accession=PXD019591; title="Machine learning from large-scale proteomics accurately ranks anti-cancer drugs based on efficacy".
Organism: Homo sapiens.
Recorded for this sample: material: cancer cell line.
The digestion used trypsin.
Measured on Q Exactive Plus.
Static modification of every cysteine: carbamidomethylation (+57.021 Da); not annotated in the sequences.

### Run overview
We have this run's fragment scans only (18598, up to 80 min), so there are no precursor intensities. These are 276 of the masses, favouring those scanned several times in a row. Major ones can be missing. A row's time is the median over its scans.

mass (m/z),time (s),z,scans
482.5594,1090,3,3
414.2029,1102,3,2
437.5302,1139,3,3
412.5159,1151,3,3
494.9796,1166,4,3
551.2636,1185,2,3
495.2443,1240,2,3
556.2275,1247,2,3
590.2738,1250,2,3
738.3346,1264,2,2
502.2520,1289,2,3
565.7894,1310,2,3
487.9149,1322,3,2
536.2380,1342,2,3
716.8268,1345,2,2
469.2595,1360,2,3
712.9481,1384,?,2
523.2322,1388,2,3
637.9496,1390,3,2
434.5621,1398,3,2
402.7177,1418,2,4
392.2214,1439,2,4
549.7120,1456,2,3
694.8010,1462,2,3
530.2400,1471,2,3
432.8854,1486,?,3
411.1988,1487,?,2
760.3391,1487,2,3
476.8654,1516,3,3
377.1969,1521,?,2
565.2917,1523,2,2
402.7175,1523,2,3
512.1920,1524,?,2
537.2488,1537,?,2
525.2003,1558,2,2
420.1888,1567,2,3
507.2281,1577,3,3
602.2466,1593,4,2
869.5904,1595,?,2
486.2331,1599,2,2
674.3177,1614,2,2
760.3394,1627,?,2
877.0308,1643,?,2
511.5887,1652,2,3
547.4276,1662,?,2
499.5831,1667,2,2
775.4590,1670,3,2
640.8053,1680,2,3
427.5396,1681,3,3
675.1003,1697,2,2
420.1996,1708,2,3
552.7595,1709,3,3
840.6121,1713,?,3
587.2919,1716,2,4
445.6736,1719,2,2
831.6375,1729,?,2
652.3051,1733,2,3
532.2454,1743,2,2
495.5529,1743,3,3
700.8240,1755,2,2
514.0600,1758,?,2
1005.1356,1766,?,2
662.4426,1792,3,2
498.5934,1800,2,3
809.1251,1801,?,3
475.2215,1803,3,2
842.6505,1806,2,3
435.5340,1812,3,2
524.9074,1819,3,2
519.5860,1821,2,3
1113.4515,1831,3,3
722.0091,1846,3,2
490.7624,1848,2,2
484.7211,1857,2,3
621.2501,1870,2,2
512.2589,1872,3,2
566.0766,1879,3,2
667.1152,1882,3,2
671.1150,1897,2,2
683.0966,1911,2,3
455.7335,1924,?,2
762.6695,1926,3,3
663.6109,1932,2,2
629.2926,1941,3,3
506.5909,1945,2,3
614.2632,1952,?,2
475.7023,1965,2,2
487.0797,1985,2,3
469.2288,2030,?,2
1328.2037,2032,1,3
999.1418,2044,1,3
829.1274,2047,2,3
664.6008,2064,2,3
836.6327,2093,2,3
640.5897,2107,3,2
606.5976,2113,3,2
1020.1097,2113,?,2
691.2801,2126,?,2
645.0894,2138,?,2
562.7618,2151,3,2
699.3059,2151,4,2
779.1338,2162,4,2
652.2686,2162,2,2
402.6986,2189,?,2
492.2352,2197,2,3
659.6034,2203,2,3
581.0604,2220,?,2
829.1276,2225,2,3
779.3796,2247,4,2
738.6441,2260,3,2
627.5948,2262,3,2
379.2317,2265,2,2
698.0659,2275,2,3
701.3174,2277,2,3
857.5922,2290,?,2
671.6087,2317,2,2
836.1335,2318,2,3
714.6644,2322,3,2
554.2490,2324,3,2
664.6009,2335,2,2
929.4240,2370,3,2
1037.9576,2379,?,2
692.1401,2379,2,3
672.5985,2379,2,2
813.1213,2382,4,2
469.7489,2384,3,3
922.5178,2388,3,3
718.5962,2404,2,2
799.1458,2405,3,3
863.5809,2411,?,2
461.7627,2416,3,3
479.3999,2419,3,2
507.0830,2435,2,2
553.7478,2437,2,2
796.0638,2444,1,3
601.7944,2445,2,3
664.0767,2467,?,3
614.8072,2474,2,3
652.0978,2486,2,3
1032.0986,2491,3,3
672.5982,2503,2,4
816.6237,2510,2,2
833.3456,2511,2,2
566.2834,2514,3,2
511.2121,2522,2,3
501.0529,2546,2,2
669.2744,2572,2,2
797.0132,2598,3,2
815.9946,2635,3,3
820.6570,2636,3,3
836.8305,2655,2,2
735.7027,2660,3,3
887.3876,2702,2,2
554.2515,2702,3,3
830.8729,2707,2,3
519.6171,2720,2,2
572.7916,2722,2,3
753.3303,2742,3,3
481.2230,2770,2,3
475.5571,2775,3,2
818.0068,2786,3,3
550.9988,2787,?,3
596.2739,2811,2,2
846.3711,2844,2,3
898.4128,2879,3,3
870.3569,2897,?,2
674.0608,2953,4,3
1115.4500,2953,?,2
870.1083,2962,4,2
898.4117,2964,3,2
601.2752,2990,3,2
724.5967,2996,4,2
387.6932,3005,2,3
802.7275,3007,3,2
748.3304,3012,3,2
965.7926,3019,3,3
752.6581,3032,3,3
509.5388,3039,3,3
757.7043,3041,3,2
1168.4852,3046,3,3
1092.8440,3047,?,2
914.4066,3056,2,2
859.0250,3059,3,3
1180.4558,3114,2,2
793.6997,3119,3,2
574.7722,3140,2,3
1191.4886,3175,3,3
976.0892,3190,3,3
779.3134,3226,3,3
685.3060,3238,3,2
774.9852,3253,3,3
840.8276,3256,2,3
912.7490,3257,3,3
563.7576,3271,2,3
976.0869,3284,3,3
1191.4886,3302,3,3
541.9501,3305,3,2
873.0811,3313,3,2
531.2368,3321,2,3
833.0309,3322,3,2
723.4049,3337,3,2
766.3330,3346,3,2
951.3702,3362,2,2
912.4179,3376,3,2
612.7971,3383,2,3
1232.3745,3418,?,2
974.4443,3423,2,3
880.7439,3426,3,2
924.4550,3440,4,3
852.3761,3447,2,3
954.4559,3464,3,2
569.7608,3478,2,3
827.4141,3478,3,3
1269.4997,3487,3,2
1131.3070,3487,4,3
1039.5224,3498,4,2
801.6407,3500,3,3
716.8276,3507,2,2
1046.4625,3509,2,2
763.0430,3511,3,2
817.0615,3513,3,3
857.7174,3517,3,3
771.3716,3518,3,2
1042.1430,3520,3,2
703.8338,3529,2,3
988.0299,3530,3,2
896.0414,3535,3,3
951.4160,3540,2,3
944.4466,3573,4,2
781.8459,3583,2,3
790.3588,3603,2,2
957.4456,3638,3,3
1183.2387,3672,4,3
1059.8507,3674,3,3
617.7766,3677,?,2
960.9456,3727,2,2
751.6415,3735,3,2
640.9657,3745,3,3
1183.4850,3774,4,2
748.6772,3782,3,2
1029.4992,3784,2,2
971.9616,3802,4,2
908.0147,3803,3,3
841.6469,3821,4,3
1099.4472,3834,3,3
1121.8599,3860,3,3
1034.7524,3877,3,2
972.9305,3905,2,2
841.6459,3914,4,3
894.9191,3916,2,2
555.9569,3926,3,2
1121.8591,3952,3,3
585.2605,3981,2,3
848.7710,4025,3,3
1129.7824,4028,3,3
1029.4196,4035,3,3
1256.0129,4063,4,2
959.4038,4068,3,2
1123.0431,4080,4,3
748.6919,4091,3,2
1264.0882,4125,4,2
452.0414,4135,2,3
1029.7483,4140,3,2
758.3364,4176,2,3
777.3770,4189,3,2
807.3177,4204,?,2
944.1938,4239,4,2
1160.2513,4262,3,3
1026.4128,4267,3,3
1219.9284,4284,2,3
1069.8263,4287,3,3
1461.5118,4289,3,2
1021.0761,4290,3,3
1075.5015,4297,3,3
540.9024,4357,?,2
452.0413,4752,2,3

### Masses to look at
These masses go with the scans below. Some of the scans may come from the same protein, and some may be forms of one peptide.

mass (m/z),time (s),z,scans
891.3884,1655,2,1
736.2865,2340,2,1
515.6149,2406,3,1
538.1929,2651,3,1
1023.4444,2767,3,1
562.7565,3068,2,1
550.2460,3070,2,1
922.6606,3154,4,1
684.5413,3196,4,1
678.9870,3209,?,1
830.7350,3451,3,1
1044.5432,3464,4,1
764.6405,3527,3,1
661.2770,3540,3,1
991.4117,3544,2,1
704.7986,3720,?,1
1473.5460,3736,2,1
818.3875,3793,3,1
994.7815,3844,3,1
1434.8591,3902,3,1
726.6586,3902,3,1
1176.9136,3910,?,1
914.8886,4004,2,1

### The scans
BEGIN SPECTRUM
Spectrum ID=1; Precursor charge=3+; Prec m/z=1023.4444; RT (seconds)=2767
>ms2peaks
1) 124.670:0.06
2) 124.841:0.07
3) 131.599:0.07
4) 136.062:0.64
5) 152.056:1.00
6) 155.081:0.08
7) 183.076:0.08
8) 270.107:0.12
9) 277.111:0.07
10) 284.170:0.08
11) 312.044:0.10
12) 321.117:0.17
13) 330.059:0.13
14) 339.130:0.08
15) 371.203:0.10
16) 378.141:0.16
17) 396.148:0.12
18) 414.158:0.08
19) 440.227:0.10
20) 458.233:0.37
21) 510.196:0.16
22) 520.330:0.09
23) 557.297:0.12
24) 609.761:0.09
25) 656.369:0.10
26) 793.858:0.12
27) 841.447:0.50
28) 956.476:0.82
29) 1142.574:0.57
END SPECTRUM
Fragment matches: 284.170 (y2), 371.203 (y3), 458.233 (y4), 557.297 (y5), 656.369 (y6), 841.447 (y8), 956.476 (y9), 1142.574 (y11), 440.227 (y4-H2O), 183.076 (b2-H2O), 270.107 (b3-H2O), 414.158 (b5-H2O)
Best candidate: EASSGGGGS(ph)SSNFHINVEESVDGQVVSSHK, very weak, 20%; alternatively EASSGGGGSS(ph)SNFHINVEESVDGQVVSSHK, very weak, 20%; alternatively EASSGGGGSSS(ph)NFHINVEESVDGQVVSSHK, very weak, 20%; alternatively EASS(ph)GGGGSSSNFHINVEESVDGQVVSSHK, very weak, 10%
Too few site-determining ions to place the modification firmly.
Source protein: Keratin, type I cytoskeletal 15 (KRT15, P19012) (or a close relative), a common contaminant, if the peptide is right

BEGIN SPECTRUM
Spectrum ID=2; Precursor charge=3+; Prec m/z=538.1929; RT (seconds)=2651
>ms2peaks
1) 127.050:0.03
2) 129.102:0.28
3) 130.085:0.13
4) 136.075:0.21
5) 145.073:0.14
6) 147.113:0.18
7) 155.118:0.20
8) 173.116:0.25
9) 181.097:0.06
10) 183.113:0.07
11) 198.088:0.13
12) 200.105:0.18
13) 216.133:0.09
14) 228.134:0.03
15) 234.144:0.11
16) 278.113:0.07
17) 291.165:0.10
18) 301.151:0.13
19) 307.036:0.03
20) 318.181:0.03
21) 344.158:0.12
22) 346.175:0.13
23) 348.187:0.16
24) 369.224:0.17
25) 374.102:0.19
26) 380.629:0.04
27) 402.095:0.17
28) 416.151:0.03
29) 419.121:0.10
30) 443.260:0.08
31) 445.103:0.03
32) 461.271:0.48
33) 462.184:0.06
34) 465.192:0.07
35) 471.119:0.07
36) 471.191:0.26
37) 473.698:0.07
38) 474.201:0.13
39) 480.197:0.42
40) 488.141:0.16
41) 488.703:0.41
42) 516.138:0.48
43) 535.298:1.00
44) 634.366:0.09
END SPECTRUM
Fragment matches: no assignments
Best candidate: unassigned

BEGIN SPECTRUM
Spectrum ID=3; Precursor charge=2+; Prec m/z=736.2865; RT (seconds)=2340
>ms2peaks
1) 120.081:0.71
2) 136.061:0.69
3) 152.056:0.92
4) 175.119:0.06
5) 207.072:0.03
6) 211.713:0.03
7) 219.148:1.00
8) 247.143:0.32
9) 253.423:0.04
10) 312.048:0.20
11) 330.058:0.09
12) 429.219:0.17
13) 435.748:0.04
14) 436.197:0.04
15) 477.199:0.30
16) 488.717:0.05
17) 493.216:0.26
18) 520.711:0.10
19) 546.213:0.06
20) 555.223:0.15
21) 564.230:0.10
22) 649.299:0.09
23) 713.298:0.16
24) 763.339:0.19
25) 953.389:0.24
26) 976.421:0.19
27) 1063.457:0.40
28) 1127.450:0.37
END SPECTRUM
Fragment matches: 175.119 (y1), 436.197 (y4), 493.216 (y5), 713.298 (y7), 247.143 (b2), 429.219 (y5-CH4SO), 649.299 (y7-CH4SO), 953.389 (y11-H3PO4), 477.199 (y11-H3PO4++), 520.711 (y12-H3PO4++), 1127.450 (y13-H3PO4), 564.230 (y13-H3PO4++), 219.148 (a2), 120.081 (imm(F))
Best candidate: FVSSGS(ph)GGGYGGGM(ox)R, very strong, 98%
Source protein: Keratin, type I cytoskeletal 15 (KRT15, P19012) (or a close relative), a common contaminant

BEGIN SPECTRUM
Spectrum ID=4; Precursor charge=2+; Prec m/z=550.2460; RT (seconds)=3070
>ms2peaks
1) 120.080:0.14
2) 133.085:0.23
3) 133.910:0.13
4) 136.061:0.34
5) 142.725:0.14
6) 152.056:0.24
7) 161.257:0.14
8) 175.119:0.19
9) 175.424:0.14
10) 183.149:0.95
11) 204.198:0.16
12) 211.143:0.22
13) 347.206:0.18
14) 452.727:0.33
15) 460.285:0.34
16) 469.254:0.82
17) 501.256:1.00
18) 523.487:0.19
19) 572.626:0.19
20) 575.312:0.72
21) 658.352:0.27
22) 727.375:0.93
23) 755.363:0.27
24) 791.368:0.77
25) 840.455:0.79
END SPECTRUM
Fragment matches: 175.119 (y1), 347.206 (y3), 460.285 (y4), 575.312 (y5), 211.143 (b2), 658.352 (y6-CH4SO), 791.368 (y7-H3PO4), 452.727 (y8-H3PO4++), 183.149 (a2), 501.256 (prec-H3PO4++)
Best candidate: PLS(ph)M(ox)DLTAR, very strong, 99%
Source protein: Uncharacterized protein KIAA1671 (KIAA1671, Q9BY89)

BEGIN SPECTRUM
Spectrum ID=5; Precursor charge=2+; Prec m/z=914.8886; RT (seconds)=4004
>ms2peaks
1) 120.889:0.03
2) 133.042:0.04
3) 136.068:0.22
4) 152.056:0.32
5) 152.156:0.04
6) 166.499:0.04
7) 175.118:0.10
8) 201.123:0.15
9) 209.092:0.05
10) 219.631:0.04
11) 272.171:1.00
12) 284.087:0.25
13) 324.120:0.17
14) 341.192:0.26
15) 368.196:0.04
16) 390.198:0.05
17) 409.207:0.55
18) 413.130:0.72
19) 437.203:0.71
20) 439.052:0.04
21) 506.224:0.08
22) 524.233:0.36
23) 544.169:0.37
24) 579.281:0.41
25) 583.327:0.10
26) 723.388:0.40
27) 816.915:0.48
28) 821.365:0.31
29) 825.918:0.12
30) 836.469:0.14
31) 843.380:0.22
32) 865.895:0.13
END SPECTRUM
Fragment matches: 175.118 (y1), 272.171 (y2), 209.092 (b2), 324.120 (b3), 437.203 (b4), 524.233 (b5), 341.192 (y3-H3PO4), 583.327 (y6-H3PO4), 821.365 (y8-H3PO4), 506.224 (b5-H2O), 409.207 (a4), 865.895 (prec-H3PO4++), 201.123 (internal IS), 133.042 (imm(C(cam)))
Best candidate: (pyro)-QPDISCILGT(ph)GGKS(ph)PR, very strong, 98%
Source protein: Nuclear pore complex protein Nup107 (NUP107, P57740)

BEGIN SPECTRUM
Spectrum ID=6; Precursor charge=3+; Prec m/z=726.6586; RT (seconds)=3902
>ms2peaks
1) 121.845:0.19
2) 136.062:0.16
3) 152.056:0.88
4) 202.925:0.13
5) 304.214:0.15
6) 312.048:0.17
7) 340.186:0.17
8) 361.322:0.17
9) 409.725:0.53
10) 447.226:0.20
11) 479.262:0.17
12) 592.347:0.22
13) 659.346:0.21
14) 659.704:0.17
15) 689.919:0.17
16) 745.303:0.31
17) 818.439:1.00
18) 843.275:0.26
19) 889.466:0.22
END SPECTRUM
Fragment matches: 479.262 (y4), 592.347 (y5), 818.439 (y7), 409.725 (y7++), 659.346 (y12++), 843.275 (b7-H2O), 340.186 (internal PEL)
Best candidate: LDTFCGS(ph)PPYAAPELFQGK, weak, 60%; alternatively LDT(ph)FCGSPPYAAPELFQGK, very weak, 25%
Too few site-determining ions to place the modification firmly.
Source protein: Serine/threonine-protein kinase MARK2 (MARK2, Q7KZI7) (or a close relative)

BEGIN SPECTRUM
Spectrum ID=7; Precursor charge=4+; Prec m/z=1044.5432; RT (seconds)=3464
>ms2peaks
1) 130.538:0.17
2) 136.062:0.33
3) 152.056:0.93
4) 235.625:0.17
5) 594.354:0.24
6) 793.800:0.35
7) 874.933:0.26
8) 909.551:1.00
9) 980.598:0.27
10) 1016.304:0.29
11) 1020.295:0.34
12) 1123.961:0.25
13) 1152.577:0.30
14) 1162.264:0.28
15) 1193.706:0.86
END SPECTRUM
Fragment matches: 909.551 (y8), 980.598 (y9), 1193.706 (y11), 1162.264 (y32+++), 594.354 (b6), 874.933 (b17++), 1152.577 (b22-H2O++)
Best candidate: KPGTPLPPPATS(ph)PSSPRPLS(ph)PVPHVNNVVNAPLSINIPR, very weak, 15%; alternatively KPGTPLPPPATS(ph)PSS(ph)PRPLSPVPHVNNVVNAPLSINIPR, very weak, 10%; alternatively KPGTPLPPPATSPSS(ph)PRPLS(ph)PVPHVNNVVNAPLSINIPR, very weak, 10%
Too few site-determining ions to place the modification firmly.
Source protein: Serine/threonine-protein phosphatase 2A regulatory subunit B'' subunit alpha (PPP2R3A, Q06190), if the peptide is right

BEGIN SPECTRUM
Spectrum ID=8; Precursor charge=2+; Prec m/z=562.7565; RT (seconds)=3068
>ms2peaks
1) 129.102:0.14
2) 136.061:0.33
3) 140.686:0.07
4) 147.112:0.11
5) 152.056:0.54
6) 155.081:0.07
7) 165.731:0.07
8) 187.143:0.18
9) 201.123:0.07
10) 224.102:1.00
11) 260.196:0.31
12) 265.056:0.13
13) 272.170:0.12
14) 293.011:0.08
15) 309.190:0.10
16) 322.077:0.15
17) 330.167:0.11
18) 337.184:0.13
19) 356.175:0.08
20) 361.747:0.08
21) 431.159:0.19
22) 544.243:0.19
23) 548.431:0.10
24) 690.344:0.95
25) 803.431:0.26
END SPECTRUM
Fragment matches: 147.112 (y1), 260.196 (y2), 690.344 (y6), 803.431 (y7), 265.056 (b2), 322.077 (b3), 129.102 (y1-H2O), 224.102 (b3-H3PO4), 337.184 (b4-H3PO4), 155.081 (internal PG), 431.159 (internal PMSD), 544.243 (internal PMSDL)
Best candidate: S(ph)PGLPMSDLK, very strong, 99%
Source protein: Myosin phosphatase Rho-interacting protein (MPRIP, Q6WCQ1)

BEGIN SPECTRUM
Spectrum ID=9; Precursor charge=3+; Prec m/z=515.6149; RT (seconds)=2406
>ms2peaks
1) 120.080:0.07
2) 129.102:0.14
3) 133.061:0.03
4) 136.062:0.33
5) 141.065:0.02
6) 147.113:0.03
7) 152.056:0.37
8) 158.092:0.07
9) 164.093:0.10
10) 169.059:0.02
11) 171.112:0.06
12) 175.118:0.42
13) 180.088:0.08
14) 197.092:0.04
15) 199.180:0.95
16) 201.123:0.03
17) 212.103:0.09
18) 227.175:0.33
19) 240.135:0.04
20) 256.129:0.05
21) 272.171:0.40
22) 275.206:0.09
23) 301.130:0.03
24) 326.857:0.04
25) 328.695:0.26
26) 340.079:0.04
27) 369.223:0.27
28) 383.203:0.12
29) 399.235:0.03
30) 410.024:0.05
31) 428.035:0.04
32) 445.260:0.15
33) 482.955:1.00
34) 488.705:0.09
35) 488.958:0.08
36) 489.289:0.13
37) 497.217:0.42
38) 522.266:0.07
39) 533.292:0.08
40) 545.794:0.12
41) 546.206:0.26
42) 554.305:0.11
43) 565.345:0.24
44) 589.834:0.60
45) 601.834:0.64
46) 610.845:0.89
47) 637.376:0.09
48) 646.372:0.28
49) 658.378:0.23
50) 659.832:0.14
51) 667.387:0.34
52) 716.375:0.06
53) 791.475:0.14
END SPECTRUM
Fragment matches: no assignments
Best candidate: not identified

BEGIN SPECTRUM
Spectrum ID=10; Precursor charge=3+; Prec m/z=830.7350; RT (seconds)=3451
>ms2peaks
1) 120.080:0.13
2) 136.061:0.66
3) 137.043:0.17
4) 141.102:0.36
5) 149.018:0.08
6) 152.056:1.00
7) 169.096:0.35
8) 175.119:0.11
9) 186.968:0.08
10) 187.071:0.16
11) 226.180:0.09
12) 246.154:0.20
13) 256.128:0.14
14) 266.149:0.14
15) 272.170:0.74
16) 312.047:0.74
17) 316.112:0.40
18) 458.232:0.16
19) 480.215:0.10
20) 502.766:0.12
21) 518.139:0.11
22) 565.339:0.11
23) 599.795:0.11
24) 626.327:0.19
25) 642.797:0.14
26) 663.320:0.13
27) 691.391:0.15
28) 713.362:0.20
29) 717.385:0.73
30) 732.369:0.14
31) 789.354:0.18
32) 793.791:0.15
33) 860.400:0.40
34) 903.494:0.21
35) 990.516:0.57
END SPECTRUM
Fragment matches: 717.385 (y7), 990.516 (y10), 169.096 (b2), 266.149 (b3), 141.102 (a2), 256.128 (internal PAS), 120.080 (imm(F))
Best candidate: APPPLSFSSSPPS(ph)PASSVSLNQGAK, very weak, 35%; alternatively APPPLSFSSS(ph)PPSPASSVSLNQGAK, very weak, 30%; alternatively APPPLS(ph)FSSSPPSPASSVSLNQGAK, very weak, 5%; alternatively APPPLSFSS(ph)SPPSPASSVSLNQGAK, very weak, 5%
Too few site-determining ions to place the modification firmly.
Source protein: Sickle tail protein homolog (KIAA1217, Q5T5P2), if the peptide is right

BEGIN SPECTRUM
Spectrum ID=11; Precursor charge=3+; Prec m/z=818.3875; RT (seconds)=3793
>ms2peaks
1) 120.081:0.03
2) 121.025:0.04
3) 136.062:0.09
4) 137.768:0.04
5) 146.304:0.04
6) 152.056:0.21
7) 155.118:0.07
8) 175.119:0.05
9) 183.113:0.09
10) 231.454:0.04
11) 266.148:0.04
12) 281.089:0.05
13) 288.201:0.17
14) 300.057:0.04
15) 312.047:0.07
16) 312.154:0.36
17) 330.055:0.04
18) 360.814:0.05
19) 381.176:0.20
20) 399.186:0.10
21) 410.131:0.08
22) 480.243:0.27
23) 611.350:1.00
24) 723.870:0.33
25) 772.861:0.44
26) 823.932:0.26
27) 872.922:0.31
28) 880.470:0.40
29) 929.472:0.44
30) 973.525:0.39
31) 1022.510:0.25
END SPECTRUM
Fragment matches: 175.119 (y1), 288.201 (y2), 611.350 (y5), 772.861 (y15++), 872.922 (y17++), 1022.510 (y20++), 281.089 (b2), 410.131 (b3), 723.870 (y15-H3PO4++), 823.932 (y17-H3PO4++), 880.470 (y18-H3PO4++), 973.525 (y20-H3PO4++), 183.113 (b2-H3PO4), 312.154 (b3-H3PO4), 399.186 (b4-H3PO4)
Best candidate: S(ph)LESVLSLGPRPTGGGSS(ph)PPEIR, moderate, 70%; alternatively S(ph)LESVLSLGPRPTGGGS(ph)SPPEIR, very weak, 15%
Too few site-determining ions to place the modification firmly.
Source protein: Non-receptor tyrosine-protein kinase TNK1 (TNK1, Q13470)

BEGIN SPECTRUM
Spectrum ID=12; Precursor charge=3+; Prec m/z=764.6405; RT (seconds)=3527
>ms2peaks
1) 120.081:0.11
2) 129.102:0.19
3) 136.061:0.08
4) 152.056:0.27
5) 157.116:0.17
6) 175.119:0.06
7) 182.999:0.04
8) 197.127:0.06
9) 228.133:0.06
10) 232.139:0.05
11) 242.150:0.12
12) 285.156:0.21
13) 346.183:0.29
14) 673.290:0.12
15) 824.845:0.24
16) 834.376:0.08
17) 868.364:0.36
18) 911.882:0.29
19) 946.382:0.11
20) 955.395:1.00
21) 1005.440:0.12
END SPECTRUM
Fragment matches: no assignments
Best candidate: unknown

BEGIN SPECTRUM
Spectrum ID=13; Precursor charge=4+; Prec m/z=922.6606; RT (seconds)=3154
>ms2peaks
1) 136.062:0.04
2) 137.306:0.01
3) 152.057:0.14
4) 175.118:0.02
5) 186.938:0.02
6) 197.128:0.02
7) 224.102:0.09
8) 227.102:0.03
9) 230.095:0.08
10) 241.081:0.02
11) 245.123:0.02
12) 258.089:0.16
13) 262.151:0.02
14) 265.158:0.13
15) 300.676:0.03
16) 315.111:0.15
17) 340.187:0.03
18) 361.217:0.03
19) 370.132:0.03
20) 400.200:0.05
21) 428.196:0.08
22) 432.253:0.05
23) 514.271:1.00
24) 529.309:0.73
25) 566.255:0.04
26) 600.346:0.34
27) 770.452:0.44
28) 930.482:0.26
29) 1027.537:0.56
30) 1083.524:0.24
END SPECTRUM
Fragment matches: 175.118 (y1), 262.151 (y2), 361.217 (y3), 432.253 (y4), 529.309 (y5), 265.158 (y5++), 600.346 (y6), 300.676 (y6++), 770.452 (y8), 930.482 (y9), 1027.537 (y10), 514.271 (y10++), 1083.524 (y20++), 245.123 (y2-NH3), 370.132 (b4-H2O), 566.255 (b6-H2O), 197.128 (internal PV), 227.102 (internal EP), 230.095 (internal PC-CO), 258.089 (internal PC), 315.111 (internal PCG), 340.187 (internal PEL), 428.196 (internal LPCG)
Best candidate: ENSGPVENGVS(ph)DQEGEEQAREPELPCGLAPAVSR, weak, 45%; alternatively ENS(ph)GPVENGVSDQEGEEQAREPELPCGLAPAVSR, weak, 45%
Too few site-determining ions to place the modification firmly.
Source protein: Gem-associated protein 5 (GEMIN5, Q8TEQ6)

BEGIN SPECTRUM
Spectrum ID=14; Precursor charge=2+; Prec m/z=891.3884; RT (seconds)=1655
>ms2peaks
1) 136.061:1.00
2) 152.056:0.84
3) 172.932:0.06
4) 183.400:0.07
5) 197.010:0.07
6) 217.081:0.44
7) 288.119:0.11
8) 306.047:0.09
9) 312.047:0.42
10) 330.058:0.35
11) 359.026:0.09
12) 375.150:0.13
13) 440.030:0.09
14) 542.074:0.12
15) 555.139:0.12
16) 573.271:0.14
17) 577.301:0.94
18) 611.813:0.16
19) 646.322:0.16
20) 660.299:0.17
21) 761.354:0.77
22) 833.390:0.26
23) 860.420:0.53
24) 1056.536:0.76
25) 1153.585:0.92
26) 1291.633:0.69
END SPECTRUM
Fragment matches: 573.271 (y5), 660.299 (y6), 761.354 (y7), 860.420 (y8), 1056.536 (y10), 1153.585 (y11), 577.301 (y11++), 217.081 (b2), 288.119 (b3), 375.150 (b4), 611.813 (y12-H3PO4++)
Best candidate: SEASSS(ph)PPVVTSSSHSR, strong, 95%
Source protein: Transcription factor SOX-2 (SOX2, P48431)

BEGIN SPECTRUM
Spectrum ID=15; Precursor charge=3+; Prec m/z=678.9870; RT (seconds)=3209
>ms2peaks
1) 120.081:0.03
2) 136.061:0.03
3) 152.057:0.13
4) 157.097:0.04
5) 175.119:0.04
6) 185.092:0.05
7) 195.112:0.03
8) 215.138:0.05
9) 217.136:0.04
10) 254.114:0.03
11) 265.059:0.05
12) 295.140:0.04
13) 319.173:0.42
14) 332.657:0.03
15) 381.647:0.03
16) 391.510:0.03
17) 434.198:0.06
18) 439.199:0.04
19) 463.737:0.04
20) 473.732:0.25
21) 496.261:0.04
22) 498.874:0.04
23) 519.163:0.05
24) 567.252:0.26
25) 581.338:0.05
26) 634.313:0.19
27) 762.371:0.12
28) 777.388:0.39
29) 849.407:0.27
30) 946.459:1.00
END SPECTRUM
Fragment matches: 175.119 (y1), 319.173 (y3), 434.198 (y4), 634.313 (y6), 762.371 (y7), 849.407 (y8), 946.459 (y9), 473.732 (y9++), 265.059 (b2), 254.114 (b3-H3PO4), 439.199 (b6-H3PO4), 519.163 (b6-H2O), 567.252 (b8-H3PO4), 777.388 (b10-H3PO4), 157.097 (internal PS-CO), 185.092 (internal PS), 215.138 (internal LT)
Best candidate: S(ph)PSGGAAGPLLTPSQSLDGSR, moderate, 75%; alternatively SPS(ph)GGAAGPLLTPSQSLDGSR, very weak, 25%
Too few site-determining ions to place the modification firmly.
Source protein: BTB/POZ domain-containing protein KCTD12 (KCTD12, Q96CX2)

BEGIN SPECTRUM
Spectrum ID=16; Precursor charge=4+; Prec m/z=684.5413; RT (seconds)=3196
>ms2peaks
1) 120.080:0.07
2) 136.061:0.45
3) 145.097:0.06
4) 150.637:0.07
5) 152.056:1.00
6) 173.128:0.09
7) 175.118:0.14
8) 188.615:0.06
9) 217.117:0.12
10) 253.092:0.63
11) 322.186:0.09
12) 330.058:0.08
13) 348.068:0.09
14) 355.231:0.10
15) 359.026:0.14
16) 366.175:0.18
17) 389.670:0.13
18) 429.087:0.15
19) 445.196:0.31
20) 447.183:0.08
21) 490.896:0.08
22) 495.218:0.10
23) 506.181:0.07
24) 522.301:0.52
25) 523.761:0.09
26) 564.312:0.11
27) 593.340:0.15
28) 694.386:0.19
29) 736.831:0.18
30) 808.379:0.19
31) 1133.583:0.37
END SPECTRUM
Fragment matches: 175.118 (y1), 322.186 (y2), 522.301 (y4), 593.340 (y5), 694.386 (y6), 1133.583 (y10), 808.379 (y14++), 253.092 (b2), 366.175 (b3), 495.218 (b4), 389.670 (b7-H3PO4++), 447.183 (b8-H3PO4++), 120.080 (imm(F))
Best candidate: DHIEVS(ph)DDEDETHPNIDTASLFR, very strong, 98%
Source protein: Hsp90 co-chaperone Cdc37 (CDC37, Q16543)

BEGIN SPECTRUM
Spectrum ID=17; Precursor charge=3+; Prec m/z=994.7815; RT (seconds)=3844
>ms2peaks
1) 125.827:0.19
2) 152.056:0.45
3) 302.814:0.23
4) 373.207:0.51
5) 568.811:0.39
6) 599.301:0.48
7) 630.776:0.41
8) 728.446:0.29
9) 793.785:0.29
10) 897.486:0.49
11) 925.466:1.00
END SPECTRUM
Fragment matches: 373.207 (y3), 599.301 (y5), 925.466 (y9), 630.776 (y12++)
Best candidate: EDS(ph)TLALAVGSESPLATPAS(ph)PSAAPEPEK, very weak, 15%; alternatively EDSTLALAVGSES(ph)PLATPAS(ph)PSAAPEPEK, very weak, 15%; alternatively EDST(ph)LALAVGSESPLATPAS(ph)PSAAPEPEK, very weak, 10%; alternatively EDSTLALAVGSESPLAT(ph)PAS(ph)PSAAPEPEK, very weak, 5%
Too few site-determining ions to place the modification firmly.
Source protein: Uncharacterized protein KIAA1671 (KIAA1671, Q9BY89), if the peptide is right

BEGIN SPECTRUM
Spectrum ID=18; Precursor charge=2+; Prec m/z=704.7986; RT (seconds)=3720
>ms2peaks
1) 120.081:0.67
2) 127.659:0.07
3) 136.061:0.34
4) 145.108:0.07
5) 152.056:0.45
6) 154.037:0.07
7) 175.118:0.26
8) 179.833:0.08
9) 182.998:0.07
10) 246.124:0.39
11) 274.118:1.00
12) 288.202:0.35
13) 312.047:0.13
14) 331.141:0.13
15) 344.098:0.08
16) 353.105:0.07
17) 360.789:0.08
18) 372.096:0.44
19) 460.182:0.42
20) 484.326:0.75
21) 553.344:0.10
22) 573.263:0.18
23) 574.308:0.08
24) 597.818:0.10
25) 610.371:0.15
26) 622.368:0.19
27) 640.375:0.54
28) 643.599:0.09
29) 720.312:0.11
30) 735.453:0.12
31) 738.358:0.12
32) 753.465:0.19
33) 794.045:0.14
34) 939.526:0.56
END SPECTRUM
Fragment matches: 175.118 (y1), 288.202 (y2), 484.326 (y4), 738.358 (y6), 372.096 (b3), 553.344 (y5-H3PO4), 640.375 (y6-H3PO4), 753.465 (y7-H3PO4), 939.526 (y9-H3PO4), 274.118 (b3-H3PO4), 331.141 (b4-H3PO4), 460.182 (b5-H3PO4), 573.263 (b6-H3PO4), 344.098 (a3), 120.081 (imm(F))
Best candidate: S(ph)GFGEISS(ph)PVIR, strong, 95%
Source protein: Nuclear pore complex protein Nup107 (NUP107, P57740)

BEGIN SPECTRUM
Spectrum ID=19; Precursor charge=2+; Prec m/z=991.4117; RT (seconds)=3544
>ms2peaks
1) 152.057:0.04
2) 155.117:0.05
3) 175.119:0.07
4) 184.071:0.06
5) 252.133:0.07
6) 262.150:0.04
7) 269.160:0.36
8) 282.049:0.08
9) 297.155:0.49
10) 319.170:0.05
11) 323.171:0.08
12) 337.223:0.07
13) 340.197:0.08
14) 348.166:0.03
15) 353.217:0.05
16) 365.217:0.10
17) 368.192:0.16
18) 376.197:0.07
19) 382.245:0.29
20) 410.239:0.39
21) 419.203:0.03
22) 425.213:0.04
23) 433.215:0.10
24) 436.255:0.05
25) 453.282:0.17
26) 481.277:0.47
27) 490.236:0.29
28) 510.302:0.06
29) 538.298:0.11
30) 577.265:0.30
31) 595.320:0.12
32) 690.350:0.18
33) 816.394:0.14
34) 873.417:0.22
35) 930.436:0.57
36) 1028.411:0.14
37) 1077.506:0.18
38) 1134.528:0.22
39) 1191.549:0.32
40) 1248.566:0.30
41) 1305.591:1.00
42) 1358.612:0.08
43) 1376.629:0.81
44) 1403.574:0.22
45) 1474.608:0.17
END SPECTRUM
Fragment matches: 175.119 (y1), 262.150 (y2), 319.170 (y3), 376.197 (y4), 433.215 (y5), 490.236 (y6), 577.265 (y7), 690.350 (y8), 1028.411 (y12), 1403.574 (y17), 1474.608 (y18), 282.049 (b3), 816.394 (y10-H3PO4), 873.417 (y11-H3PO4), 930.436 (y12-H3PO4), 1077.506 (y13-H3PO4), 1134.528 (y14-H3PO4), 1191.549 (y15-H3PO4), 1248.566 (y16-H3PO4), 1305.591 (y17-H3PO4), 1376.629 (y18-H3PO4), 184.071 (b3-H3PO4), 297.155 (b4-H3PO4), 410.239 (b5-H3PO4), 481.277 (b6-H3PO4), 538.298 (b7-H3PO4), 595.320 (b8-H3PO4)
Best candidate: GGS(ph)LLAGGGGFGGGS(ph)LSGGGGSR, very strong, 99%
Source protein: Keratin, type I cytoskeletal 15 (KRT15, P19012) (or a close relative), a common contaminant

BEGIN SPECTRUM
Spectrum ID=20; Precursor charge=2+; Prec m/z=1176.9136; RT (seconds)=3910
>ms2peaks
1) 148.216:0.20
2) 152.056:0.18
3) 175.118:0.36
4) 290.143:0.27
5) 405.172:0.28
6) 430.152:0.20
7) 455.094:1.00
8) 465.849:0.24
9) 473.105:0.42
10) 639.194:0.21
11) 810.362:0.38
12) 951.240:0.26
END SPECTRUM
Fragment matches: 175.118 (y1), 290.143 (y2), 405.172 (y3), 810.362 (y6)
Best candidate: NTFTAWS(ph)DEES(ph)DYEIDDR, very weak, 15%; alternatively NTFT(ph)AWSDEES(ph)DYEIDDR, very weak, 10%; alternatively NT(ph)FTAWSDEES(ph)DYEIDDR, very weak, 10%; alternatively NTFT(ph)AWS(ph)DEESDYEIDDR, very weak, 10%
Too few site-determining ions to place the modification firmly.
Source protein: La-related protein 1 (LARP1, Q6PKG0), if the peptide is right

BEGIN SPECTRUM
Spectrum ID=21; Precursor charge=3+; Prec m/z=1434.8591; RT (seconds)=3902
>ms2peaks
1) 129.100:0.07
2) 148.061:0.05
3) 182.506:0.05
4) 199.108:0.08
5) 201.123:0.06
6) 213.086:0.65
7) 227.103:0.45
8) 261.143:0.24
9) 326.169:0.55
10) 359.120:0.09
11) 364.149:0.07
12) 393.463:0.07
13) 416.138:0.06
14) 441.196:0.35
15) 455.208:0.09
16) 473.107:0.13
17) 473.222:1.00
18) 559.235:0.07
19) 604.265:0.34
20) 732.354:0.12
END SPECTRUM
Fragment matches: 148.061 (y1), 261.143 (y2), 473.222 (y4), 604.265 (y5), 732.354 (y6), 364.149 (b3), 455.208 (y4-H2O), 199.108 (internal PE-CO), 213.086 (internal PD), 227.103 (internal PE), 326.169 (internal DLP), 359.120 (internal GGDE), 441.196 (internal PEVD)
Best candidate: FSEM(ox)MNNMGGDEDVDLPEVDGADDDSQDS(ph)DDEKMPDLE, very weak, 20%; alternatively FSEMMNNM(ox)GGDEDVDLPEVDGADDDS(ph)QDSDDEKMPDLE, very weak, 15%; alternatively FSEMM(ox)NNMGGDEDVDLPEVDGADDDS(ph)QDSDDEKMPDLE, very weak, 15%; alternatively FSEM(ox)MNNMGGDEDVDLPEVDGADDDS(ph)QDSDDEKMPDLE, very weak, 10%
Too few site-determining ions to place the modification firmly.
Source protein: Prostaglandin E synthase 3 (PTGES3, Q15185), if the peptide is right

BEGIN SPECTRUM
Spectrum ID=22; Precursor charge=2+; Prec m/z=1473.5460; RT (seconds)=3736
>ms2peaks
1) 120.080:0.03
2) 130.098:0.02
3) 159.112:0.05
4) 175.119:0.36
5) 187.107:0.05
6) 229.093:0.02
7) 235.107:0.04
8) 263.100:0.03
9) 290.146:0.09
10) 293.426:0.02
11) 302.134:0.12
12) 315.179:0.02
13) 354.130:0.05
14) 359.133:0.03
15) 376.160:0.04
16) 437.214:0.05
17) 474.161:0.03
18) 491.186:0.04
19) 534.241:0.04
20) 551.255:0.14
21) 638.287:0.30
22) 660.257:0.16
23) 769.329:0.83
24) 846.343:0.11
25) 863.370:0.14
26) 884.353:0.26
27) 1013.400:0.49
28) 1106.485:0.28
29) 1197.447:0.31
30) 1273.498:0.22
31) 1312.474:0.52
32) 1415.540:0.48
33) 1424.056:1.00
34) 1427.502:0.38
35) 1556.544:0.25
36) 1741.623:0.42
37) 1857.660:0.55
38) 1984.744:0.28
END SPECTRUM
Fragment matches: 175.119 (y1), 290.146 (y2), 437.214 (y3), 551.255 (y4), 638.287 (y5), 769.329 (y6), 884.353 (y7), 1013.400 (y8), 187.107 (b2), 302.134 (b3), 863.370 (b7), 1106.485 (b9), 1197.447 (y10-H3PO4), 1312.474 (y11-H3PO4), 1427.502 (y12-H3PO4), 1556.544 (y13-H3PO4), 1857.660 (y15-H3PO4), 660.257 (b6-NH3), 846.343 (b7-NH3), 159.112 (a2), 229.093 (internal NN), 235.107 (internal DF-CO), 263.100 (internal DF), 315.179 (internal WK), 376.160 (internal FNN), 491.186 (internal DFNN), 120.080 (imm(F))
Best candidate: SVDFNNWKDWEDDS(ph)DEDMSNFDR, very strong, 99%
Source protein: Prostaglandin E synthase 3 (PTGES3, Q15185)

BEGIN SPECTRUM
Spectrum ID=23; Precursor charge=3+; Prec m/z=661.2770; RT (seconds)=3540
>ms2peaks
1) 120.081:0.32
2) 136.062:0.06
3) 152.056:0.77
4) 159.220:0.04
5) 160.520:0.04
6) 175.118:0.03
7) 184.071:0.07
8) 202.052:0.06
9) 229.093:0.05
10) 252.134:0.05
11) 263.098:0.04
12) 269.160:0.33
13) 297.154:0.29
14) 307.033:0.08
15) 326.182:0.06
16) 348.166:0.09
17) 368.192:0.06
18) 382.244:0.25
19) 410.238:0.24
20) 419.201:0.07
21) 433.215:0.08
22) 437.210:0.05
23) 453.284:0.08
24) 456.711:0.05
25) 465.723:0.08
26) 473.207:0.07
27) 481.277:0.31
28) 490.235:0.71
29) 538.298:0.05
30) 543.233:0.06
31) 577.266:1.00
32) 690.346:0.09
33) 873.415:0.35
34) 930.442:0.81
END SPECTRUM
The same neutral mass as scan 19, at another charge and at about the same time. Shared peaks include that scan's y1, y5, y6, y7 and y8.
Fragment matches: 175.118 (y1), 433.215 (y5), 490.235 (y6), 577.266 (y7), 690.346 (y8), 473.207 (y6-NH3), 873.415 (y11-H3PO4), 437.210 (y11-H3PO4++), 930.442 (y12-H3PO4), 465.723 (y12-H3PO4++), 184.071 (b3-H3PO4), 297.154 (b4-H3PO4), 410.238 (b5-H3PO4), 481.277 (b6-H3PO4), 538.298 (b7-H3PO4), 229.093 (internal GGGG), 120.081 (imm(F))
Best candidate: GGS(ph)LLAGGGGFGGGS(ph)LSGGGGSR, very strong, 99%
Source protein: Keratin, type I cytoskeletal 15 (KRT15, P19012) (or a close relative), a common contaminant

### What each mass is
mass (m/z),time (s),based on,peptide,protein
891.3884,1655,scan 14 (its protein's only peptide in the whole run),SEASSS(ph)PPVVTSSSHSR,SOX2 (rests on one peptide)
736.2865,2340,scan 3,FVSSGS(ph)GGGYGGGM(ox)R,"KRT15 (or a close relative), a contaminant"
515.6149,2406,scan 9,unknown,-
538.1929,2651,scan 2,unknown,-
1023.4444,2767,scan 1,EASSGGGGS(ph)SSNFHINVEESVDGQVVSSHK (only a guess),"KRT15 (or a close relative), a contaminant, if the peptide is right"
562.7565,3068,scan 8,S(ph)PGLPMSDLK,MPRIP
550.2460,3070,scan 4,PLS(ph)M(ox)DLTAR,KIAA1671
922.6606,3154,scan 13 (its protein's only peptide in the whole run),ENSGPVENGVS(ph)DQEGEEQAREPELPCGLAPAVSR (site uncertain),GEMIN5 (rests on one peptide)
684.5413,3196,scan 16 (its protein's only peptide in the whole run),DHIEVS(ph)DDEDETHPNIDTASLFR,CDC37 (rests on one peptide)
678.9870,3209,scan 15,S(ph)PSGGAAGPLLTPSQSLDGSR (site uncertain),KCTD12
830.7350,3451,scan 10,APPPLSFSSSPPS(ph)PASSVSLNQGAK (only a guess),"KIAA1217, if the peptide is right"
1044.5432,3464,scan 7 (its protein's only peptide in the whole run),KPGTPLPPPATS(ph)PSSPRPLS(ph)PVPHVNNVVNAPLSINIPR (only a guess),"PPP2R3A, if the peptide is right (rests on one peptide)"
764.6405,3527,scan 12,unknown,-
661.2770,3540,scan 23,GGS(ph)LLAGGGGFGGGS(ph)LSGGGGSR,"KRT15 (or a close relative), a contaminant"
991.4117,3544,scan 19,GGS(ph)LLAGGGGFGGGS(ph)LSGGGGSR,"KRT15 (or a close relative), a contaminant"
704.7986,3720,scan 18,S(ph)GFGEISS(ph)PVIR,NUP107
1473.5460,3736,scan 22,SVDFNNWKDWEDDS(ph)DEDMSNFDR,PTGES3
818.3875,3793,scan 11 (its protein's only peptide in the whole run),S(ph)LESVLSLGPRPTGGGSS(ph)PPEIR (site uncertain),TNK1 (rests on one peptide)
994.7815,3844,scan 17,EDS(ph)TLALAVGSESPLATPAS(ph)PSAAPEPEK (only a guess),"KIAA1671, if the peptide is right"
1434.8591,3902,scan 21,FSEM(ox)MNNMGGDEDVDLPEVDGADDDSQDS(ph)DDEKMPDLE (only a guess),"PTGES3, if the peptide is right"
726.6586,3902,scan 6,LDTFCGS(ph)PPYAAPELFQGK (site uncertain),MARK2 (or a close relative)
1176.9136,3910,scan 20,NTFTAWS(ph)DEES(ph)DYEIDDR (only a guess),"LARP1, if the peptide is right"
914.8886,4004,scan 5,(pyro)-QPDISCILGT(ph)GGKS(ph)PR,NUP107

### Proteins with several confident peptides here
- Scans 3, 19 and 23: 2 peptides of Keratin, type I cytoskeletal 15 (KRT15, P19012), a common contaminant. These scans cover residues 20-42 and 51-65 of its 456 residues. Scan 1 may belong here too.
- Scans 5 and 18: 2 peptides of Nuclear pore complex protein Nup107 (NUP107, P57740). These scans cover residues 4-15 and 73-88 of its 925 residues.